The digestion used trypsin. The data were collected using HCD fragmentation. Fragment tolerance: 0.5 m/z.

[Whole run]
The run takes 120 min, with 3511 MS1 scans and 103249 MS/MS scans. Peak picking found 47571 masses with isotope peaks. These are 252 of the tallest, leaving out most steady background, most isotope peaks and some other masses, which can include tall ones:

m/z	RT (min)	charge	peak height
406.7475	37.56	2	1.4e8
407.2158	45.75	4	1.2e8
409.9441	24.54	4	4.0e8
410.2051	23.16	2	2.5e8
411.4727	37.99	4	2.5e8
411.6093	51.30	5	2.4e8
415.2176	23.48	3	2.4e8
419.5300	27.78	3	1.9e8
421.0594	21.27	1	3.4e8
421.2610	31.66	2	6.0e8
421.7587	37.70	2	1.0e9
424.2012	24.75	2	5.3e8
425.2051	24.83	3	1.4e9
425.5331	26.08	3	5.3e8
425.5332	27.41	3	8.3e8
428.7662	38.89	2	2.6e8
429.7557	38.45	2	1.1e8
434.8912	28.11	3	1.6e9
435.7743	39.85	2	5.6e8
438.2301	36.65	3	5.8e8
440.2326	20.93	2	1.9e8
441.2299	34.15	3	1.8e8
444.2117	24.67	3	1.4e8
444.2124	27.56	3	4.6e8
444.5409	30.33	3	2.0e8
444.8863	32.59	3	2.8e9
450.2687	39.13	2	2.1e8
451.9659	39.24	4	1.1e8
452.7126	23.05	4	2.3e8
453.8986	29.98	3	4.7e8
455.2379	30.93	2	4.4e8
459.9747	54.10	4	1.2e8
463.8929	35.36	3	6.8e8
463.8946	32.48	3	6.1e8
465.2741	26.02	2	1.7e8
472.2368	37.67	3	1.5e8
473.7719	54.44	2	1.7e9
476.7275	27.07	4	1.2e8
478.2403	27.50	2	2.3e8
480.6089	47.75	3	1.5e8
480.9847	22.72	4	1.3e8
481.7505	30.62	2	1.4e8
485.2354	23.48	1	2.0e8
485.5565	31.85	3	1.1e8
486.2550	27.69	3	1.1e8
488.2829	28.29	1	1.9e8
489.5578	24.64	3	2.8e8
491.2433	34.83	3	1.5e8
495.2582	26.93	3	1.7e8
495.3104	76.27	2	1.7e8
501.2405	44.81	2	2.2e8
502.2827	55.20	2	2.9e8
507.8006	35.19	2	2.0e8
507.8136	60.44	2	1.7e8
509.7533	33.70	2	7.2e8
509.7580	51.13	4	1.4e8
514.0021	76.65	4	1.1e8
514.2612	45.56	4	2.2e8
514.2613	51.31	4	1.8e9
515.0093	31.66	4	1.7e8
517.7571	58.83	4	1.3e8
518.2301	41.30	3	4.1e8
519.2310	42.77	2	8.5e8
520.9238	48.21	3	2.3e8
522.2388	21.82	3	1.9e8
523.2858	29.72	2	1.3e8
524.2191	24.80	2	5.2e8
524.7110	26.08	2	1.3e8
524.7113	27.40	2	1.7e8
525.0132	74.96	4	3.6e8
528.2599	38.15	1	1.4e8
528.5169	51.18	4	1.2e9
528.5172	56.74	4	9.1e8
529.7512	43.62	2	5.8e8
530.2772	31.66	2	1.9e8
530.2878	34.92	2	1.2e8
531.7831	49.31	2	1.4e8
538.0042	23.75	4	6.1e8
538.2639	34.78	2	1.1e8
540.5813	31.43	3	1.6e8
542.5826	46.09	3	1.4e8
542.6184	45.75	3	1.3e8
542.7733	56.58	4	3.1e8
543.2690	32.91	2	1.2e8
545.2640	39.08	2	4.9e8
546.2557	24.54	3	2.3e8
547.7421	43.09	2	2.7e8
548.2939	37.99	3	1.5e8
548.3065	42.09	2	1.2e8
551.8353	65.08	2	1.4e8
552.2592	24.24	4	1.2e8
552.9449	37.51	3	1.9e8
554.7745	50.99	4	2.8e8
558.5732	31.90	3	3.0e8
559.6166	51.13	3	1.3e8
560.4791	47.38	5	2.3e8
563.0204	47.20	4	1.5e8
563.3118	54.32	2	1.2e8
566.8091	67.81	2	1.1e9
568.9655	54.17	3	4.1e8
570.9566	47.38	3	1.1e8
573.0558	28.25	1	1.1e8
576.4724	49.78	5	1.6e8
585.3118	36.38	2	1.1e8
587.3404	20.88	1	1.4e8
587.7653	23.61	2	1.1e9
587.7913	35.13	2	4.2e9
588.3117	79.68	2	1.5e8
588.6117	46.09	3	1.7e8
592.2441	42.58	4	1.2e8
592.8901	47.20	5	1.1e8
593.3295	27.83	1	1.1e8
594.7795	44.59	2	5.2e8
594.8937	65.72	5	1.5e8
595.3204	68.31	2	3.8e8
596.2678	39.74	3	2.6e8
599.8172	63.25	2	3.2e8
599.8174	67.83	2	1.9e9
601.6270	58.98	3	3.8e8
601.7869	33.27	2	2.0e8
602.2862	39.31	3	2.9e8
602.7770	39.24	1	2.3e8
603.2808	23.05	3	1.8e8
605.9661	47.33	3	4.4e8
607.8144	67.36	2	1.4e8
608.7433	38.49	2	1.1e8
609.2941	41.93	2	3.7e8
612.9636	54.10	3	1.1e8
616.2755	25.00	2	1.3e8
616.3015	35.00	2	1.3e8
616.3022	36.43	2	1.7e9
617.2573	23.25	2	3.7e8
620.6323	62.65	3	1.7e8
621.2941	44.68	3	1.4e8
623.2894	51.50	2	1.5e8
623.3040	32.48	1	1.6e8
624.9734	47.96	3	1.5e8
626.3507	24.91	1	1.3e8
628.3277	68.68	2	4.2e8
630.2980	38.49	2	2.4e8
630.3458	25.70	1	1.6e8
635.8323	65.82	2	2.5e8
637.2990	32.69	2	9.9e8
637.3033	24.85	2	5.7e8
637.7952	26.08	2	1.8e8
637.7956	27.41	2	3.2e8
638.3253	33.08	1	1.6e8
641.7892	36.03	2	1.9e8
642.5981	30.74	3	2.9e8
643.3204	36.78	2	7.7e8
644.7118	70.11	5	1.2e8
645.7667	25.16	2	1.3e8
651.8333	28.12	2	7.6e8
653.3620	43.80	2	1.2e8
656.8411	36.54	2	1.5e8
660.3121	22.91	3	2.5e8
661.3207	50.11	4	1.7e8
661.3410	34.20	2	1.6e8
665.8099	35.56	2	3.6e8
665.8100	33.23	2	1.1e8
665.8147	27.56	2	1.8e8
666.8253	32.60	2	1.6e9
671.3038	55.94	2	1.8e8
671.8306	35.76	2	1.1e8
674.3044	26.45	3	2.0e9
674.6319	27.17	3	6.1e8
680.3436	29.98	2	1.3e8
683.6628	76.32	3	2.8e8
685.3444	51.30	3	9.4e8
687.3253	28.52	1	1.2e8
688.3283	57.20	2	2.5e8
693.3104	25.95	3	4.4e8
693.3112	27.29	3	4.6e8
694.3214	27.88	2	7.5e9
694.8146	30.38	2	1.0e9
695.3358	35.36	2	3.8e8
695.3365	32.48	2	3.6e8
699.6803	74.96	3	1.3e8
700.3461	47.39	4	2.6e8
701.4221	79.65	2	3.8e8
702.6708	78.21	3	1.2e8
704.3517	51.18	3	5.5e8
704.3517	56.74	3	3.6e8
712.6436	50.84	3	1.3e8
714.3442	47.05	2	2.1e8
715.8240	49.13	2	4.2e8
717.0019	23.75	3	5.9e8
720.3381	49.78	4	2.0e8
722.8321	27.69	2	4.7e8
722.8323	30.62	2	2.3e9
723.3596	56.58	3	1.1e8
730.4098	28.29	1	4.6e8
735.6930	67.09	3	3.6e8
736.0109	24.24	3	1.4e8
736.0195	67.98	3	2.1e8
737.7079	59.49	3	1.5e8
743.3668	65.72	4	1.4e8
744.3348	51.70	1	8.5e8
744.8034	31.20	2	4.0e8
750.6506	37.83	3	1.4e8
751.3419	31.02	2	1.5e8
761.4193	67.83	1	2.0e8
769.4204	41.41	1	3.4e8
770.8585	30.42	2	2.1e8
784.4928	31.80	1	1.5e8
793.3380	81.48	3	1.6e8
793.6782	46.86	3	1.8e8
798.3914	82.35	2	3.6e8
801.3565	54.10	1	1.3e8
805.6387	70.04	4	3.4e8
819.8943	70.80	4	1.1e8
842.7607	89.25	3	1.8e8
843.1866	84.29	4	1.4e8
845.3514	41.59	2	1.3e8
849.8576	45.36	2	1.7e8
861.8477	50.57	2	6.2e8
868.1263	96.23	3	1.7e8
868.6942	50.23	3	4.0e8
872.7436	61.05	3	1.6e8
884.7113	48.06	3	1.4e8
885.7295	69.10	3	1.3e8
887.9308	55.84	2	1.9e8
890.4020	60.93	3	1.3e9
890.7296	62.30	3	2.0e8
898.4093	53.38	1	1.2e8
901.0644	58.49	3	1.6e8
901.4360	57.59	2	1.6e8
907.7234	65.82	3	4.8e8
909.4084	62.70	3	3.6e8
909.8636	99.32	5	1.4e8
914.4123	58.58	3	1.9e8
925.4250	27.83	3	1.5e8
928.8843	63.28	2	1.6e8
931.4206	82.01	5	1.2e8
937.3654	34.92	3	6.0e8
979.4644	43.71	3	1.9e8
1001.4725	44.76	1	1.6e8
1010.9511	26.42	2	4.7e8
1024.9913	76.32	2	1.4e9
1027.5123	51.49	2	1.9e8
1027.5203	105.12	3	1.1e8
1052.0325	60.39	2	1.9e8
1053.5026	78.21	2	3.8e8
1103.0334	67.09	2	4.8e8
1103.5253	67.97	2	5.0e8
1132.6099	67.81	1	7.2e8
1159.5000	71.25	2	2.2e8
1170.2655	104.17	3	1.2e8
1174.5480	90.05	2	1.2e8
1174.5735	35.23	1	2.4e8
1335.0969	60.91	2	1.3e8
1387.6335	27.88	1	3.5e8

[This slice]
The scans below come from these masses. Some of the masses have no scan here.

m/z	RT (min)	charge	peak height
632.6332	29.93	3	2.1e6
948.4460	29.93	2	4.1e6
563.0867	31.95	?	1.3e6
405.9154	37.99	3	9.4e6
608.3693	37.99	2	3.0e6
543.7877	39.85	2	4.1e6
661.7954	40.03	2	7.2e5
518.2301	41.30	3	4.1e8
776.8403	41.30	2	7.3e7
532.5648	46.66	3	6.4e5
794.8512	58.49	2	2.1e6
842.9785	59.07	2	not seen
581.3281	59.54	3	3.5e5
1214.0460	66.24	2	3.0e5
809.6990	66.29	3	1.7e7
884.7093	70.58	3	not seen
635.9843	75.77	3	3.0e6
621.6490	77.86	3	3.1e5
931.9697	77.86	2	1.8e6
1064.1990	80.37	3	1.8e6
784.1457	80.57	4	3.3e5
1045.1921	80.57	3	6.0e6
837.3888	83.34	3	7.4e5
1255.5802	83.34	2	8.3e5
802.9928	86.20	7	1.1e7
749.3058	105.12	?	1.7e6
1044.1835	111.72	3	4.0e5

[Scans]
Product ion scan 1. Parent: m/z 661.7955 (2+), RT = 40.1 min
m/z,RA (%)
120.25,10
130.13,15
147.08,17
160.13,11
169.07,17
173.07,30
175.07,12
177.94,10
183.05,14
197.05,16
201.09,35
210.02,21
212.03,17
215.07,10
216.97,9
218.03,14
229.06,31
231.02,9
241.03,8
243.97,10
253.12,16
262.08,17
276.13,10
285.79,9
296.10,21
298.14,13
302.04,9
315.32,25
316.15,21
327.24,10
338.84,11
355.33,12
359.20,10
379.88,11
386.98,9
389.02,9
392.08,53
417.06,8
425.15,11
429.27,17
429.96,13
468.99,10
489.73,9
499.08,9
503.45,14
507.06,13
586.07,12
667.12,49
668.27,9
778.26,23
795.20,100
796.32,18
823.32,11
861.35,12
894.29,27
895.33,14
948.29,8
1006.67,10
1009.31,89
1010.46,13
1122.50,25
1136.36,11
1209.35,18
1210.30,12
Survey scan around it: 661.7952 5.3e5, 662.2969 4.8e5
Top candidate: LSLDVQC[Carbamidomethyl]DGC[Carbamidomethyl]R
Chance of being right: 99%
Interpreted peaks:
173.07 a2
175.07 y1
183.05 b2-H2O
201.09 b2
296.10 b3-H2O
392.08 y3
429.27 b4
507.06 y4
667.12 y5
668.27 y5 13C
795.20 y6
796.32 y6 13C
894.29 y7
895.33 y7 13C
1009.31 y8
1010.46 y8 13C
1122.50 y9
1209.35 y10
1210.30 y10 13C

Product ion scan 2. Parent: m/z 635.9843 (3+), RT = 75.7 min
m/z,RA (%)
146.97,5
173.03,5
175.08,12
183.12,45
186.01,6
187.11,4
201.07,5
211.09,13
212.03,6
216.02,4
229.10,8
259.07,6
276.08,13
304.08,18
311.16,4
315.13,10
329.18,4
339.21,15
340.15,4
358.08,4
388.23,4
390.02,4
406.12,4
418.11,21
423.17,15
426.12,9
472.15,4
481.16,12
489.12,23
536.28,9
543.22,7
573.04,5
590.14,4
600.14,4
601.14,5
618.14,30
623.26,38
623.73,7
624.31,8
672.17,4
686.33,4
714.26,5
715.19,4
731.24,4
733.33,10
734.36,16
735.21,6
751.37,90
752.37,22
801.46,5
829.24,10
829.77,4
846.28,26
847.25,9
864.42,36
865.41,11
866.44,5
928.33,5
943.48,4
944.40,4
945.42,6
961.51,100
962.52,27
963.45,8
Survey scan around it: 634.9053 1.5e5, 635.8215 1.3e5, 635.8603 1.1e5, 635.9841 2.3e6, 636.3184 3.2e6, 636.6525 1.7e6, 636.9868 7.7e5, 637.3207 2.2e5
Top candidate: [Carbamyl]-MENAELDVPIQSIFTR
Chance of being right: 75%
Interpreted peaks:
146.97 a1
175.08 y1
259.07 y2-NH3
276.08 y2
304.08 b2
390.02 a3
406.12 y3-NH3
418.11 b3
423.17 y3
481.16 y8^2
489.12 b4
536.28 y4
590.14 a5
600.14 b5-H2O
601.14 b5-NH3
618.14 b5
623.26 y5
714.26 b6-NH3
731.24 b6
733.33 y6-H2O or b13-H2O^2
734.36 y6-NH3
735.21 y6-NH3 13C
751.37 y6
752.37 y6 13C
829.24 b7-NH3
846.28 b7
847.25 b7 13C
864.42 y7
865.41 y7 13C
928.33 b8-NH3
943.48 y8-H2O
945.42 b8
961.51 y8
962.52 y8 13C

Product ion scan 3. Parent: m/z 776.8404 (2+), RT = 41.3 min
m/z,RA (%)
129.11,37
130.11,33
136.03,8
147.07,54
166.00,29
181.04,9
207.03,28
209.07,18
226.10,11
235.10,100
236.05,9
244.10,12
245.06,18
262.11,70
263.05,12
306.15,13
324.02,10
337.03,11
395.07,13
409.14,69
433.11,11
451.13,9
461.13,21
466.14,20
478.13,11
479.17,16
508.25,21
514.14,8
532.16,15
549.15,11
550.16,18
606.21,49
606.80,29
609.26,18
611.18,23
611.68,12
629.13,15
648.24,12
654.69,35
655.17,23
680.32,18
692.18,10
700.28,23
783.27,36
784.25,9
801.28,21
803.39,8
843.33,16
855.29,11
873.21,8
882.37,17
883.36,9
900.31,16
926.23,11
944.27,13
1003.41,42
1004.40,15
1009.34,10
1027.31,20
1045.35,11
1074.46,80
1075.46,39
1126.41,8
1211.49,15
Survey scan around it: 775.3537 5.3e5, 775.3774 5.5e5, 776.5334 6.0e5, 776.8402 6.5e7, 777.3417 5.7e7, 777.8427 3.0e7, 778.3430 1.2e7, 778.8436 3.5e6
Top candidate: EDPHAC[Carbamidomethyl]YATVFDK
Chance of being right: 99%
Interpreted peaks:
129.11 y1-H2O
136.03 Imm-Y
147.07 y1
244.10 y2-H2O
245.06 b2
262.11 y2
324.02 b3-H2O
409.14 y3
451.13 a4
461.13 b4-H2O
479.17 b4
508.25 y4
514.14 b9-H2O^2
532.16 b5-H2O
550.16 b5
606.21 y10^2
609.26 y5
654.69 y11^2
680.32 y6
692.18 b6-H2O
843.33 y7
855.29 b7-H2O
873.21 b7
926.23 b8-H2O
944.27 b8
1003.41 y8
1004.40 y8 13C
1027.31 b9-H2O
1045.35 b9
1074.46 y9
1075.46 y9 13C
1126.41 b10-H2O
1211.49 y10

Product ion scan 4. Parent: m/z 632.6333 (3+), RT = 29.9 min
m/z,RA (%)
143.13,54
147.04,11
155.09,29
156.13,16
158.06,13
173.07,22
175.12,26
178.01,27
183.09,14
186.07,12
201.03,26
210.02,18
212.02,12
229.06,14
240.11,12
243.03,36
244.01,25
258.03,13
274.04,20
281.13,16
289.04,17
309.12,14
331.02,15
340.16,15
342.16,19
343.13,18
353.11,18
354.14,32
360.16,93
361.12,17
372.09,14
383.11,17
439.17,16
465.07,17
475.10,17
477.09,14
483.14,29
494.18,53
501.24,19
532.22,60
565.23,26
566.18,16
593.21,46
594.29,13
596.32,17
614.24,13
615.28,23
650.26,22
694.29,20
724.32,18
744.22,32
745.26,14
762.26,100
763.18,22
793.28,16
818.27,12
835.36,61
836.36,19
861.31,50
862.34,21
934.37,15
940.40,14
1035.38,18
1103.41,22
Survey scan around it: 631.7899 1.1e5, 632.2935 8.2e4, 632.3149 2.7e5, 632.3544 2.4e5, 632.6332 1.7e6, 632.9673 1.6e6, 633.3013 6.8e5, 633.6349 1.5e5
Top candidate: EAPGPGGQVGGQVETGDAGGR
Chance of being right: 99%
Interpreted peaks:
158.06 y1-NH3
173.07 a2
175.12 y1
201.03 b2
289.04 y3
342.16 y4-H2O
360.16 y4
361.12 y4 13C
475.10 y5
532.22 y6
615.28 y7-H2O
694.29 b8 or y15^2
762.26 y8
763.18 y8 13C
793.28 b9
861.31 y9
862.34 y9 13C
1035.38 b12
1103.41 y12

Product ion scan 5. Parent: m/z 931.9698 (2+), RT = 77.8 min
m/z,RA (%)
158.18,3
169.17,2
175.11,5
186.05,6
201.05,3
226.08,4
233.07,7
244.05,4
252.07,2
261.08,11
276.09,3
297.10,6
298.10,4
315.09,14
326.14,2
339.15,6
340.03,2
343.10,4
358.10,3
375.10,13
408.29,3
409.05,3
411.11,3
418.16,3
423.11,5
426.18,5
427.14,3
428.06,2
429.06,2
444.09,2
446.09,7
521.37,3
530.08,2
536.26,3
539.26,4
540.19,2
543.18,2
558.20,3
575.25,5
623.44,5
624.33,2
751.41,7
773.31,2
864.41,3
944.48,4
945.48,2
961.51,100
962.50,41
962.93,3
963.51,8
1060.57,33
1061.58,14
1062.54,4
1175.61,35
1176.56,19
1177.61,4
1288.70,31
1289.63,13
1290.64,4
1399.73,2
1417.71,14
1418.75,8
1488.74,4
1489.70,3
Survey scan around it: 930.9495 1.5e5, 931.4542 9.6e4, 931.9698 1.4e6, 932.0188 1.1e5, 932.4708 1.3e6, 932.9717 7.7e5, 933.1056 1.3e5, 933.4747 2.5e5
Top candidate: MENAELDVPIQSIFTR
Chance of being right: 99%
Interpreted peaks:
175.11 y1
233.07 a2
244.05 b2-NH3
261.08 b2
276.09 y2
358.10 b3-NH3
375.10 b3
418.16 a4
423.11 y3
429.06 b4-NH3
446.09 b4
536.26 y4
558.20 b5-NH3
575.25 b5
623.44 y5
624.33 y5 13C
751.41 y6
864.41 y7
944.48 y8-NH3
945.48 y8-NH3 13C
961.51 y8
962.50 y8 13C
1060.57 y9
1061.58 y9 13C
1175.61 y10
1176.56 y10 13C
1288.70 y11
1289.63 y11 13C
1399.73 y12-H2O
1417.71 y12
1418.75 y12 13C
1488.74 y13
1489.70 y13 13C

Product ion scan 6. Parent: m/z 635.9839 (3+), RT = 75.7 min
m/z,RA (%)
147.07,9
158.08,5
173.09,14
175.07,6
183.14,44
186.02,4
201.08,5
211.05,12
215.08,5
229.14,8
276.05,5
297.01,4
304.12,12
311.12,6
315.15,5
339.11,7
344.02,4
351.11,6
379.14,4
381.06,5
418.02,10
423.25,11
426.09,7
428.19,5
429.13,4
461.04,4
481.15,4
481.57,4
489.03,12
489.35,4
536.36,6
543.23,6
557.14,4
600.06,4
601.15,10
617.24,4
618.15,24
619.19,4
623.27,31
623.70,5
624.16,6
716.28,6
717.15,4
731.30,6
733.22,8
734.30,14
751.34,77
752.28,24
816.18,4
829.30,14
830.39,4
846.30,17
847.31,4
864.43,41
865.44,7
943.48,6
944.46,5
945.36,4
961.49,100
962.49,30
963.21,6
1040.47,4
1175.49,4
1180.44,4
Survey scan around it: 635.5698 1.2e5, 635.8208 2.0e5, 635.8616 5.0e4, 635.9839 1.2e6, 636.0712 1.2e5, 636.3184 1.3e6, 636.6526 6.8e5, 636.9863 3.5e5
Compared with scan 5, this peptide measures about 43.00 Da heavier. Shared peaks include scan 5's y3, y4, y5, y6, y7, y8 and y10. Shifted by that mass: scan 5's b2 to 304.12, b3 to 418.02, b4 to 489.03, b5 to 618.15.
Top candidate: [Carbamyl]-MENAELDVPIQSIFTR
Chance of being right: 80%
Interpreted peaks:
147.07 a1
158.08 y1-NH3
304.12 b2
418.02 b3
423.25 y3
481.15 y8^2
489.03 b4
536.36 y4
600.06 b5-H2O
601.15 b5-NH3
618.15 b5
619.19 b5 13C
623.27 y5
731.30 b6
733.22 b13-H2O^2 or y6-H2O
734.30 y6-NH3
751.34 y6
752.28 y6 13C
829.30 b7-NH3
830.39 b7-NH3 13C
846.30 b7
847.31 b7 13C
864.43 y7
865.44 y7 13C
943.48 y8-H2O
961.49 y8
962.49 y8 13C
1175.49 y10

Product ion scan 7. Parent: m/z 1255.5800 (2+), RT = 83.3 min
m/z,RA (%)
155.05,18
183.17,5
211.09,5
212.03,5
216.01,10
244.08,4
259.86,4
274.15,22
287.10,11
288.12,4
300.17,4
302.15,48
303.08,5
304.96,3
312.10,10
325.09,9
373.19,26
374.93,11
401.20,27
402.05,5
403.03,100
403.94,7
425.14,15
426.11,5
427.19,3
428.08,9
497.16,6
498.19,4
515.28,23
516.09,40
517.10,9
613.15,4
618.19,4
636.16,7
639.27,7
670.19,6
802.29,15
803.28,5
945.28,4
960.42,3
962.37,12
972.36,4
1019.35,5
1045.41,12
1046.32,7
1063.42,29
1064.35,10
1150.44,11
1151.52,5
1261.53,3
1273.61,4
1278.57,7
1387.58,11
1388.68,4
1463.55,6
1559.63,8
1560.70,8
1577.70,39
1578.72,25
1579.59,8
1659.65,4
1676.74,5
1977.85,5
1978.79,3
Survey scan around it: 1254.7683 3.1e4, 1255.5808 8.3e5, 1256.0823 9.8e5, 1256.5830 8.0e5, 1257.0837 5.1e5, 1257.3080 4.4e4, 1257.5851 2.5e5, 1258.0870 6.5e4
Top candidate: C[Carbamidomethyl]VC[Carbamidomethyl]LPGFVPSDKPNYC[Carbamidomethyl]TPLNTA
Chance of being right: 90%
Interpreted peaks:
259.86 b2
287.10 y3-H2O
304.96 y3
401.20 y4-NH3
497.16 y5-H2O
515.28 y5
1150.44 y10
1151.52 y10 13C
1261.53 y11-NH3
1278.57 y11
1463.55 y13-NH3
1559.63 y14-H2O
1560.70 y14-H2O 13C
1577.70 y14
1578.72 y14 13C
1659.65 y15-NH3
1676.74 y15

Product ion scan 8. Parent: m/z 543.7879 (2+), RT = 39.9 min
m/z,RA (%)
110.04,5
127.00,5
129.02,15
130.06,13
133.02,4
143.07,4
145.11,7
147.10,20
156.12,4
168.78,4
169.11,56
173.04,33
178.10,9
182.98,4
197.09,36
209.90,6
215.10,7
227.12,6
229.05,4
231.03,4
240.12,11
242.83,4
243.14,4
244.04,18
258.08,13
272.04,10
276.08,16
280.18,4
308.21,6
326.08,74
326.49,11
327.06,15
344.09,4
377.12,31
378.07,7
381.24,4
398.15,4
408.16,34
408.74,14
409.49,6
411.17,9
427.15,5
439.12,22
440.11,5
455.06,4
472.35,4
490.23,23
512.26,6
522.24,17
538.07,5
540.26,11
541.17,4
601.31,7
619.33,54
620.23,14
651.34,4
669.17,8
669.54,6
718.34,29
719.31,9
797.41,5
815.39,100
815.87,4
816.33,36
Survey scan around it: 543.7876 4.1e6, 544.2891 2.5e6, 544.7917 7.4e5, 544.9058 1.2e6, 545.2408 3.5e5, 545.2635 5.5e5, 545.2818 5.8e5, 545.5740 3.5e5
Top candidate: DGVPVEITEK
Chance of being right: 99%
Interpreted peaks:
129.02 y1-H2O
145.11 a2
147.10 y1
173.04 b2
244.04 a3
258.08 y2-H2O
272.04 b3
276.08 y2
377.12 y3
378.07 y3 13C
408.16 y7^2
490.23 y4
601.31 y5-H2O
619.33 y5
620.23 y5 13C
718.34 y6
719.31 y6 13C
797.41 y7-H2O
815.39 y7

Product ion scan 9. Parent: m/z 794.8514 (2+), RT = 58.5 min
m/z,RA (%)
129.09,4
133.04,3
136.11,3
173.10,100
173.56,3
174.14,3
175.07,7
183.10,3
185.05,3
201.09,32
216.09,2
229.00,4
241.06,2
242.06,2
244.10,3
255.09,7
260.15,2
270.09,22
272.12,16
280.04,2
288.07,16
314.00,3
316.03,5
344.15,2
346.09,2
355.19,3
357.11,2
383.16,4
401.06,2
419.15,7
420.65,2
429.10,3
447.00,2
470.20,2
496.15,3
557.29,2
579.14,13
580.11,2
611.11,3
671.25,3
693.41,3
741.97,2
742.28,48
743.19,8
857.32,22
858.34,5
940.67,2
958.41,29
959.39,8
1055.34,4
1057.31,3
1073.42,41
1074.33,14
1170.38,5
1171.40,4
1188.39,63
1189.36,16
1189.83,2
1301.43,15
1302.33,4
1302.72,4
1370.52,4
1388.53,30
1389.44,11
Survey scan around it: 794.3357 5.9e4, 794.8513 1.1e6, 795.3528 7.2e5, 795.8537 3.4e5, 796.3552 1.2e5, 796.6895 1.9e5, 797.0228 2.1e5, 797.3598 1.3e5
Top candidate: SLSLDDTDYC[Carbamidomethyl]FPR
Chance of being right: 99%
Interpreted peaks:
136.11 Imm-Y
173.10 a2
175.07 y1
183.10 b2-H2O
201.09 b2
255.09 y2-NH3
260.15 a3
270.09 b3-H2O
272.12 y2
288.07 b3
383.16 b4-H2O
419.15 y3
429.10 y6^2
579.14 y4
580.11 y4 13C
742.28 y5
743.19 y5 13C
857.32 y6
858.34 y6 13C
958.41 y7
959.39 y7 13C
1055.34 y8-H2O
1073.42 y8
1074.33 y8 13C
1188.39 y9
1189.36 y9 13C
1301.43 y10
1302.33 y10 13C
1370.52 y11-H2O
1388.53 y11
1389.44 y11 13C

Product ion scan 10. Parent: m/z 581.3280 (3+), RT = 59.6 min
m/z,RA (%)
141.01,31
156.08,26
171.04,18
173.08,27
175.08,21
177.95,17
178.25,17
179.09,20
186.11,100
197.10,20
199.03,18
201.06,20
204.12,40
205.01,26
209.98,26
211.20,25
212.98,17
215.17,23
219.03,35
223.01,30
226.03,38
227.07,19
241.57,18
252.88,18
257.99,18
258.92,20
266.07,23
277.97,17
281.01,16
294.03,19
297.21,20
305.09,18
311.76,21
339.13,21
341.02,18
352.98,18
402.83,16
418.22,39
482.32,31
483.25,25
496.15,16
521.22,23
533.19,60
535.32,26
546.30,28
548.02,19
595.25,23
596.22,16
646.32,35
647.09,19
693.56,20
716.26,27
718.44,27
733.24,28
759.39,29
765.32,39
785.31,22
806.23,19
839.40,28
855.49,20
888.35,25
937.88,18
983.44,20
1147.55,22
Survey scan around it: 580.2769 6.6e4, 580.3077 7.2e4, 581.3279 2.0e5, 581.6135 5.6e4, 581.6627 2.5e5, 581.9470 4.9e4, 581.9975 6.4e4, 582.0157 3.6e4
Top candidate: [Carbamidomethyl]-KAPQLTSAELIDLTGK
Chance of being right: 80%
Alternative assignments: K[Carbamidomethyl]APQLTSAELIDLTGK, 10%
Too few site-determining ions to place the modification firmly.
Interpreted peaks, assuming the first:
186.11 b1
204.12 y2
241.57 b4^2
305.09 y3
418.22 y4
482.32 b4
533.19 y5
595.25 b5
646.32 y6
759.39 y7
765.32 b7-H2O
888.35 y8
983.44 b9
1147.55 y11

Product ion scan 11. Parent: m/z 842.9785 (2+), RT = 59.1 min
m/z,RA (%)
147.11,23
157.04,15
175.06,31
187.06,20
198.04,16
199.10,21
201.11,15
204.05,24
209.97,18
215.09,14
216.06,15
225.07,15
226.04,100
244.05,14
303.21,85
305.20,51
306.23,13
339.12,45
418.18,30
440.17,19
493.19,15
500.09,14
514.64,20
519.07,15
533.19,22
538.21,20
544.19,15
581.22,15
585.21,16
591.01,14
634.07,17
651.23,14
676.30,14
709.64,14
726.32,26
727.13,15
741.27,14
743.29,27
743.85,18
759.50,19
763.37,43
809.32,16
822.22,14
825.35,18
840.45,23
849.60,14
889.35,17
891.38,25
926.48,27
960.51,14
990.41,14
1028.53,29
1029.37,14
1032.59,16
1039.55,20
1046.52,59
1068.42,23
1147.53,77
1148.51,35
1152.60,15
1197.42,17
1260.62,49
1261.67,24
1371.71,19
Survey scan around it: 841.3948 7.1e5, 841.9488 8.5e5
Top candidate: KAPQLTSAELIDLTGK
Chance of being right: 99%
Interpreted peaks:
147.11 y1
187.06 y2-NH3
204.05 y2
305.20 y3
418.18 y4
533.19 y5
538.21 b5
726.32 b7
727.13 b7 13C
743.29 y14^2
759.50 y7
926.48 b9
1028.53 y10-H2O
1029.37 y10-H2O 13C
1039.55 b10
1046.52 y10
1147.53 y11
1148.51 y11 13C
1152.60 b11
1260.62 y12
1261.67 y12 13C
1371.71 y13-NH3

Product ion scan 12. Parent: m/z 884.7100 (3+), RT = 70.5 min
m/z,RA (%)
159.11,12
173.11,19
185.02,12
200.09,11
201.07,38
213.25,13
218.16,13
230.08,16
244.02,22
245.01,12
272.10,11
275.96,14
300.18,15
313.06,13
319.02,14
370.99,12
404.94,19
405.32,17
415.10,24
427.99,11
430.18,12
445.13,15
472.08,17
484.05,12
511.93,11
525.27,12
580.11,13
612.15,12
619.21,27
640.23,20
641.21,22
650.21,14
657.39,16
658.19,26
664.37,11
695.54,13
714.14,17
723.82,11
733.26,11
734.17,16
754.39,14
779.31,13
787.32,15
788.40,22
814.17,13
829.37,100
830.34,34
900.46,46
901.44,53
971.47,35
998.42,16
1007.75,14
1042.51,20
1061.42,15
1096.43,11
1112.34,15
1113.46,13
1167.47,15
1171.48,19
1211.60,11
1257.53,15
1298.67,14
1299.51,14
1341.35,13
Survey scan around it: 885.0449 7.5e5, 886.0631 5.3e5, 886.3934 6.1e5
Top candidate: unknown

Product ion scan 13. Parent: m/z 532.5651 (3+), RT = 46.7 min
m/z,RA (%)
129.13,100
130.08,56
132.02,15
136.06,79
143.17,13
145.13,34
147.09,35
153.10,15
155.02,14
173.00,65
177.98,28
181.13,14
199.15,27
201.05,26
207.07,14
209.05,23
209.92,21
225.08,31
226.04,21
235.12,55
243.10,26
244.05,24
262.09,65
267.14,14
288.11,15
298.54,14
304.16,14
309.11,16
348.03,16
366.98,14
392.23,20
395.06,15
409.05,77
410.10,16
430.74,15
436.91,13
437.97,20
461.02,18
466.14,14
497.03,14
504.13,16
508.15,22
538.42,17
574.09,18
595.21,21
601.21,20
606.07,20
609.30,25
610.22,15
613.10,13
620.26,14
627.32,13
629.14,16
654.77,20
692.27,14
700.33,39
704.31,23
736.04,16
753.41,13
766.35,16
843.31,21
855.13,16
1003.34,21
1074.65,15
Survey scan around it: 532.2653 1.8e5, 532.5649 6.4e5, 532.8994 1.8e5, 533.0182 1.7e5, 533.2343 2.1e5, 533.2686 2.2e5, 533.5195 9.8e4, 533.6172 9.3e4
Against scan 3, this peptide measures about 43.01 Da heavier. Recurring here: that scan's y1, y2, y3, y4, y5, y7, y8 and y11^2.
Top candidate: [Carbamyl]-EDPHAC[Carbamidomethyl]YATVFDK
Chance of being right: 90%
Interpreted peaks:
129.13 y1-H2O
136.06 Imm-Y
145.13 a1
147.09 y1
173.00 b1
262.09 y2
288.11 b2 or b5-H2O^2
409.05 y3
410.10 y3 13C
504.13 b4-H2O
508.15 y4
609.30 y5
654.77 y11^2
843.31 y7
1003.34 y8

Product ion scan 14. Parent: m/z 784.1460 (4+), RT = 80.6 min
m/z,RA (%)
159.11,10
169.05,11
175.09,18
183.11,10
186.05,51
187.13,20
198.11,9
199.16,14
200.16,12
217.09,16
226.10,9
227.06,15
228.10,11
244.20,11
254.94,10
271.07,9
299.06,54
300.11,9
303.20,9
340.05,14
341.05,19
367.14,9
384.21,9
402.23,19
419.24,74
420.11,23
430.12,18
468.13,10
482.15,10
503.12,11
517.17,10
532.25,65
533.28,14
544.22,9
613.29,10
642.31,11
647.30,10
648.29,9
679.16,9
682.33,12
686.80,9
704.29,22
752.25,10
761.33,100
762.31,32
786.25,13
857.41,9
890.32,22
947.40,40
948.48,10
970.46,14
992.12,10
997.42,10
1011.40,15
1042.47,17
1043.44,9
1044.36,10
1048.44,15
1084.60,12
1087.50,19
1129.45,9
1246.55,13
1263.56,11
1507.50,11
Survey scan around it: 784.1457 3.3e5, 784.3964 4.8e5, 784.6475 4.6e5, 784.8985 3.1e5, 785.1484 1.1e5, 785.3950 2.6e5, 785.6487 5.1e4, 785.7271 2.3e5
Top candidate: ANLLSPFGKNPELQVDFGTGTGEGGDIPFR
Chance of being right: 90%
Interpreted peaks:
169.05 b2-NH3
175.09 y1
186.05 b2
271.07 a3
299.06 b3
384.21 a4
419.24 y3
420.11 y3 13C
532.25 y4
533.28 y4 13C
647.30 y5
704.29 y6
761.33 y7
762.31 y7 13C
890.32 y8
947.40 y9
948.48 y9 13C
1042.47 b10
1048.44 y10
1087.50 y11-H2O
1246.55 y13-NH3
1263.56 y13

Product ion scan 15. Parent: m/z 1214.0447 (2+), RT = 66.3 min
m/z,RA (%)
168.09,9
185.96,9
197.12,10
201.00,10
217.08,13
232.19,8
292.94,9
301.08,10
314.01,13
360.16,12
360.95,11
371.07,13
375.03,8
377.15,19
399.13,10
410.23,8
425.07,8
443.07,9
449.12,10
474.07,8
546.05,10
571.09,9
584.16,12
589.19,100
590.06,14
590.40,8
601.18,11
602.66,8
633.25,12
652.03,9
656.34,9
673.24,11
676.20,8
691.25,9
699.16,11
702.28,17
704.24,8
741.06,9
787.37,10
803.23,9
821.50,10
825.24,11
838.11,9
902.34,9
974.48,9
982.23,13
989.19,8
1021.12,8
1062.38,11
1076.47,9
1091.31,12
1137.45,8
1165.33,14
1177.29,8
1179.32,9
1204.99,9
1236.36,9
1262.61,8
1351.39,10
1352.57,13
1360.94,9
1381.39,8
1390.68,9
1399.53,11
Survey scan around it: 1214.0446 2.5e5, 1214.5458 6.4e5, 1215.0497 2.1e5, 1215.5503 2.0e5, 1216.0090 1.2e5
Top candidate: PFDGESFTFHADIC[Carbamidomethyl]TLPDTEK
Chance of being right: 99%
Interpreted peaks:
217.08 a2
360.16 b3
377.15 y3
399.13 b4-H2O
474.07 y4-H2O
546.05 b5
571.09 y5-H2O
589.19 y5
590.06 y5 13C
633.25 b6
676.20 b12^2
702.28 y6
803.23 y7
1076.47 y9
1165.33 b10
1204.99 parent-H2O^2
1236.36 b11
1262.61 y11
1351.39 b12
1381.39 y12-H2O
1399.53 y12

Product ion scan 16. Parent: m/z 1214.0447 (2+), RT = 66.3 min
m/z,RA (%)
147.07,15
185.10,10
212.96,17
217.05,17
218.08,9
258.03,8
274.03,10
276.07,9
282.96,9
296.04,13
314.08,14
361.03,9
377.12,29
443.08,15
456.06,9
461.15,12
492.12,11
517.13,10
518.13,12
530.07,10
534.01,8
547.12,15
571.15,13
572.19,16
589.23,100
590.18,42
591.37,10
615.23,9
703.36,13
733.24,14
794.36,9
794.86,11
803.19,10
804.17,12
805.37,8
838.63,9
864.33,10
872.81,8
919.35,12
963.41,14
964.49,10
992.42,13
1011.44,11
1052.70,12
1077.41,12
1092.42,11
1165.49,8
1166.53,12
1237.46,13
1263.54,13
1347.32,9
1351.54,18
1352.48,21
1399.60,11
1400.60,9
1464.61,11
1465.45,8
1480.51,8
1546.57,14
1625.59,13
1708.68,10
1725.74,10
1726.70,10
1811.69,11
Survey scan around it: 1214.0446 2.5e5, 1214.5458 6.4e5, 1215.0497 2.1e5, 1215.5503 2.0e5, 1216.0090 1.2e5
The same precursor as scan 15 and at about the same time. Recurring here: that scan's b10, b12, y3, y5 and y12.
Top candidate: PFDGESFTFHADIC[Carbamidomethyl]TLPDTEK
Chance of being right: 99%
Interpreted peaks:
147.07 y1
217.05 a2
258.03 y2-H2O
276.07 y2
377.12 y3
492.12 y4
518.13 a5
571.15 y5-H2O
572.19 y5-NH3
589.23 y5
590.18 y5 13C
615.23 b6-H2O
864.33 b8-NH3
963.41 y8
964.49 y8 13C
1092.42 y19^2
1165.49 b10
1351.54 b12
1399.60 y12
1400.60 y12 13C
1464.61 b13
1465.45 b13 13C
1546.57 y13
1725.74 b15
1726.70 b15 13C

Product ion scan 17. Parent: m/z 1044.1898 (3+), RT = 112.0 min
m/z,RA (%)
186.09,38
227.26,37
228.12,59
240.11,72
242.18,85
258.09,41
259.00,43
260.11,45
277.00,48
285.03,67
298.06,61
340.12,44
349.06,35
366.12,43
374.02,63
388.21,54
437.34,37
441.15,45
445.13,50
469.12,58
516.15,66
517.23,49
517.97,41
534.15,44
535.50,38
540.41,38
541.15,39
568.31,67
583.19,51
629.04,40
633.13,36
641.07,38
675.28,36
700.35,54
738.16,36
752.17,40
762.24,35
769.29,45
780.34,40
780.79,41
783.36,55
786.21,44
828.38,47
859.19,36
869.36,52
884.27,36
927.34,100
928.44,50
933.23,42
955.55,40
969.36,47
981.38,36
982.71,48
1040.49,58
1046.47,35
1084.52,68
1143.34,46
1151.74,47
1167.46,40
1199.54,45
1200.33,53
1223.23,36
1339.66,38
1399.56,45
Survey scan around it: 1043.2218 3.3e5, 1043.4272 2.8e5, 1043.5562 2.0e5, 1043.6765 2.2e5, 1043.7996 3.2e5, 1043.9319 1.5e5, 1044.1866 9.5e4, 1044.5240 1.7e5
Top candidate: KLDLNSDGQLDFQEFLNLIGGLAIAC[Carbamidomethyl]HE
Chance of being right: 90%
Interpreted peaks:
242.18 b2
285.03 y2
445.13 y3
516.15 y4
700.35 y6
927.34 y9
928.44 y9 13C
1040.49 y10
1046.47 b18^2
1084.52 b10
1199.54 b11

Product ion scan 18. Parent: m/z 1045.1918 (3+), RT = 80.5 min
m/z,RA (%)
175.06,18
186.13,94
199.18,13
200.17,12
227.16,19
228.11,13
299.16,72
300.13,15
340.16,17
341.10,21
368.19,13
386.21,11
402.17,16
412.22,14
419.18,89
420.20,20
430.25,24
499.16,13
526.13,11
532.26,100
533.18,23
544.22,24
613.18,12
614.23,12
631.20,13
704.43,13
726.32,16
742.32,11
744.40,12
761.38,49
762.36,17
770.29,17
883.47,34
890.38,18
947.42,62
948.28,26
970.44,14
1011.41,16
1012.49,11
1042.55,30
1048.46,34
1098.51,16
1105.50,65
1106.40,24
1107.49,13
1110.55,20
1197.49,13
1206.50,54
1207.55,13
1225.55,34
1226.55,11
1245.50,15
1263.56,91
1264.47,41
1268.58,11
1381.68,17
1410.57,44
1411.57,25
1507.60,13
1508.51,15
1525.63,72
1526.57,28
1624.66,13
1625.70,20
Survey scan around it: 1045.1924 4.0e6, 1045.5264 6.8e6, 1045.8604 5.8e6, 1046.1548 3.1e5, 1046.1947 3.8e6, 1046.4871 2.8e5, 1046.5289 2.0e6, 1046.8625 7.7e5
Same neutral mass as scan 14, in a different charge state and at about the same time. Shared peaks include scan 14's y3, y4, y6, y7, y8, y9, y10 and y13.
Top candidate: ANLLSPFGKNPELQVDFGTGTGEGGDIPFR
Chance of being right: 99%
Interpreted peaks:
175.06 y1
186.13 b2
299.16 b3
402.17 y3-NH3
412.22 b4
419.18 y3
420.20 y3 13C
499.16 b5
532.26 y4
533.18 y4 13C
704.43 y6
726.32 b7-NH3
744.40 y7-NH3
761.38 y7
762.36 y7 13C
890.38 y8
947.42 y9
948.28 y9 13C
1042.55 b10
1048.46 y10
1105.50 y11
1106.40 y11 13C
1206.50 y12
1207.55 y12 13C
1245.50 y13-H2O
1263.56 y13
1264.47 y13 13C
1268.58 b12
1381.68 b13
1410.57 y14
1411.57 y14 13C
1507.60 y15-H2O
1525.63 y15
1526.57 y15 13C
1624.66 y16

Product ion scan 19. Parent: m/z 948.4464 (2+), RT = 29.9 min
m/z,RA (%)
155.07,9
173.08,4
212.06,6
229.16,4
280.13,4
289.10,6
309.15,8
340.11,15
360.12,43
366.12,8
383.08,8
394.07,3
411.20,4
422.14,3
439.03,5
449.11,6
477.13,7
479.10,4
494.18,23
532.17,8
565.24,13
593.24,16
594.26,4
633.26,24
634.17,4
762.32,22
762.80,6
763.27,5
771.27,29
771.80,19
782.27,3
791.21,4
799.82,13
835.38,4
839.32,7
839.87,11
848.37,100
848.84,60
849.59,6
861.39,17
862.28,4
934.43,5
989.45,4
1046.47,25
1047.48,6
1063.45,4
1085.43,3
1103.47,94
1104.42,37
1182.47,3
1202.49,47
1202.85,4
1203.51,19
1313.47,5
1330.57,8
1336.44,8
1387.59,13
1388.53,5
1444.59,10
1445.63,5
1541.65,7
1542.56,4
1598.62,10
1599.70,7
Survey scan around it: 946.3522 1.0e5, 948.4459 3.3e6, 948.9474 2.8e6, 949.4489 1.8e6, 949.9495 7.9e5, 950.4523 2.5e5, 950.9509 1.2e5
The same neutral mass as scan 4, in a different charge state and at about the same time. Recurring here: scan 4's y3, y4, y6, y8, y9 and y12.
Top candidate: EAPGPGGQVGGQVETGDAGGR
Chance of being right: 99%
Interpreted peaks:
173.08 a2
280.13 b3-H2O
289.10 y3
360.12 y4
532.17 y6
593.24 y13-H2O^2 or y13-NH3^2
633.26 y7
634.17 y7 13C
762.32 y8
771.27 y17^2
799.82 y18^2
839.32 y19-H2O^2
848.37 y19^2
861.39 y9
862.28 y9 13C
989.45 y10
1046.47 y11
1047.48 y11 13C
1085.43 y12-H2O
1103.47 y12
1104.42 y12 13C
1202.49 y13
1313.47 y14-NH3
1330.57 y14
1387.59 y15
1388.53 y15 13C
1444.59 y16
1445.63 y16 13C
1541.65 y17
1542.56 y17 13C
1598.62 y18
1599.70 y18 13C

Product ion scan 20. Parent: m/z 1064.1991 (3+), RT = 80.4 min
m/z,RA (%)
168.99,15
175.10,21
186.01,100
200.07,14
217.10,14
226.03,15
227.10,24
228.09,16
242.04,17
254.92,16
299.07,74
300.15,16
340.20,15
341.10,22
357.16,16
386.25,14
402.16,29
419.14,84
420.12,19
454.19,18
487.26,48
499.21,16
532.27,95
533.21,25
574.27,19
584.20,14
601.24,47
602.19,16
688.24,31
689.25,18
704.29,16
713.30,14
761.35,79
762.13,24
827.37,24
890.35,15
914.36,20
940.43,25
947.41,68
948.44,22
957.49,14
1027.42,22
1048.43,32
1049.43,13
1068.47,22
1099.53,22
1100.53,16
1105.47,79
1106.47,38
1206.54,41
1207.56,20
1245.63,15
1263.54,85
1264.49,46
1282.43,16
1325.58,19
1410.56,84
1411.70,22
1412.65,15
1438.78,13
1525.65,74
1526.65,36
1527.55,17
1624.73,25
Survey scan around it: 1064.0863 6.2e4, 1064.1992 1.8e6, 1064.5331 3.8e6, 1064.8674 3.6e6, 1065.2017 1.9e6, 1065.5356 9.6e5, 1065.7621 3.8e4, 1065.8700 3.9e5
Relative to scan 14, this peptide measures about 57.02 Da heavier. Recurring here: scan 14's y3, y4, y6, y7, y8, y9, y10 and y13. Moved by the same mass: that scan's b10 to 1099.53.
Top candidate: ANLLSPFGK[Carbamidomethyl]NPELQVDFGTGTGEGGDIPFR
Chance of being right: 60%
Alternative assignments: ANLLSPFGKNPE[Carbamidomethyl]LQVDFGTGTGEGGDIPFR, 10%
Too few site-determining ions to place the modification firmly.
Interpreted peaks, assuming the first:
168.99 b2-NH3
175.10 y1
186.01 b2
299.07 b3
402.16 y3-NH3
419.14 y3
420.12 y3 13C
499.21 b5
532.27 y4
533.21 y4 13C
704.29 y6
761.35 y7
890.35 y8
947.41 y9
948.44 y9 13C
957.49 a9
1048.43 y10
1049.43 y10 13C
1099.53 b10
1100.53 b10 13C
1105.47 y11
1106.47 y11 13C
1206.54 y12
1207.56 y12 13C
1245.63 y13-H2O
1263.54 y13
1264.49 y13 13C
1325.58 b12
1410.56 y14
1411.70 y14 13C
1438.78 b13
1525.65 y15
1526.65 y15 13C
1624.73 y16

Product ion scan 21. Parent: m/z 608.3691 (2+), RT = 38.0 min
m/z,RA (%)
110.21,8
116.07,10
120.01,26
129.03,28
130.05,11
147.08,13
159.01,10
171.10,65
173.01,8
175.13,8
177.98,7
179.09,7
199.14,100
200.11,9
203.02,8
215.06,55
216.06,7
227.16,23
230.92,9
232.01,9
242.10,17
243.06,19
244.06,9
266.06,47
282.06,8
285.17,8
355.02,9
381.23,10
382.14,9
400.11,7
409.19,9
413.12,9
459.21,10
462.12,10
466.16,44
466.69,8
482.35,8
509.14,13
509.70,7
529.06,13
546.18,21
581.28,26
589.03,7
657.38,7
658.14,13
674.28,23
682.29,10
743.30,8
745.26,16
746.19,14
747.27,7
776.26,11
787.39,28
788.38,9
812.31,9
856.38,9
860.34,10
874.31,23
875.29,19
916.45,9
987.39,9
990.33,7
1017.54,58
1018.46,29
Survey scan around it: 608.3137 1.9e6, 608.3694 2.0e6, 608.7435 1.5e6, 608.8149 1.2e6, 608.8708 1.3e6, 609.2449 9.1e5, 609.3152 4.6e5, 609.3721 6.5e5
Top candidate: VVTELQSALKK
Chance of being right: 99%
Interpreted peaks:
129.03 y1-H2O
147.08 y1
171.10 a2
199.14 b2
282.06 b3-H2O
459.21 y4
546.18 y5
657.38 y6-NH3
674.28 y6
787.39 y7
788.38 y7 13C
916.45 y8
1017.54 y9
1018.46 y9 13C

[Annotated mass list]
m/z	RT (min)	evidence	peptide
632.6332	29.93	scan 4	EAPGPGGQVGGQVETGDAGGR
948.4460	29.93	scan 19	EAPGPGGQVGGQVETGDAGGR
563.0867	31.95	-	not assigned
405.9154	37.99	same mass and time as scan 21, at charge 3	VVTELQSALKK
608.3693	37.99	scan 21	VVTELQSALKK
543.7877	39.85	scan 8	DGVPVEITEK
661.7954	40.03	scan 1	LSLDVQC[Carbamidomethyl]DGC[Carbamidomethyl]R
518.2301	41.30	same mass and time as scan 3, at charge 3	EDPHAC[Carbamidomethyl]YATVFDK
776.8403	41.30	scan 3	EDPHAC[Carbamidomethyl]YATVFDK
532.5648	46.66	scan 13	[Carbamyl]-EDPHAC[Carbamidomethyl]YATVFDK
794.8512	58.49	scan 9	SLSLDDTDYC[Carbamidomethyl]FPR
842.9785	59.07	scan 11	KAPQLTSAELIDLTGK
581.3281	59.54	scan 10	[Carbamidomethyl]-KAPQLTSAELIDLTGK (site uncertain)
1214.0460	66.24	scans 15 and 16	PFDGESFTFHADIC[Carbamidomethyl]TLPDTEK
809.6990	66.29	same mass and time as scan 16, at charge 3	PFDGESFTFHADIC[Carbamidomethyl]TLPDTEK
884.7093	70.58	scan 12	not assigned
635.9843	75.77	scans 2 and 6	[Carbamyl]-MENAELDVPIQSIFTR (uncertain)
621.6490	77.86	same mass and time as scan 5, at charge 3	MENAELDVPIQSIFTR
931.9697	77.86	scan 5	MENAELDVPIQSIFTR
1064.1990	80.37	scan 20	ANLLSPFGK[Carbamidomethyl]NPELQVDFGTGTGEGGDIPFR (uncertain)
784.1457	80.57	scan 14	ANLLSPFGKNPELQVDFGTGTGEGGDIPFR
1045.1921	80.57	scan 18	ANLLSPFGKNPELQVDFGTGTGEGGDIPFR
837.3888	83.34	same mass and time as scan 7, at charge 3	C[Carbamidomethyl]VC[Carbamidomethyl]LPGFVPSDKPNYC[Carbamidomethyl]TPLNTA
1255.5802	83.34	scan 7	C[Carbamidomethyl]VC[Carbamidomethyl]LPGFVPSDKPNYC[Carbamidomethyl]TPLNTA
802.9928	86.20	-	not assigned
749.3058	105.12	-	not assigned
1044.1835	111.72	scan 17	KLDLNSDGQLDFQEFLNLIGGLAIAC[Carbamidomethyl]HE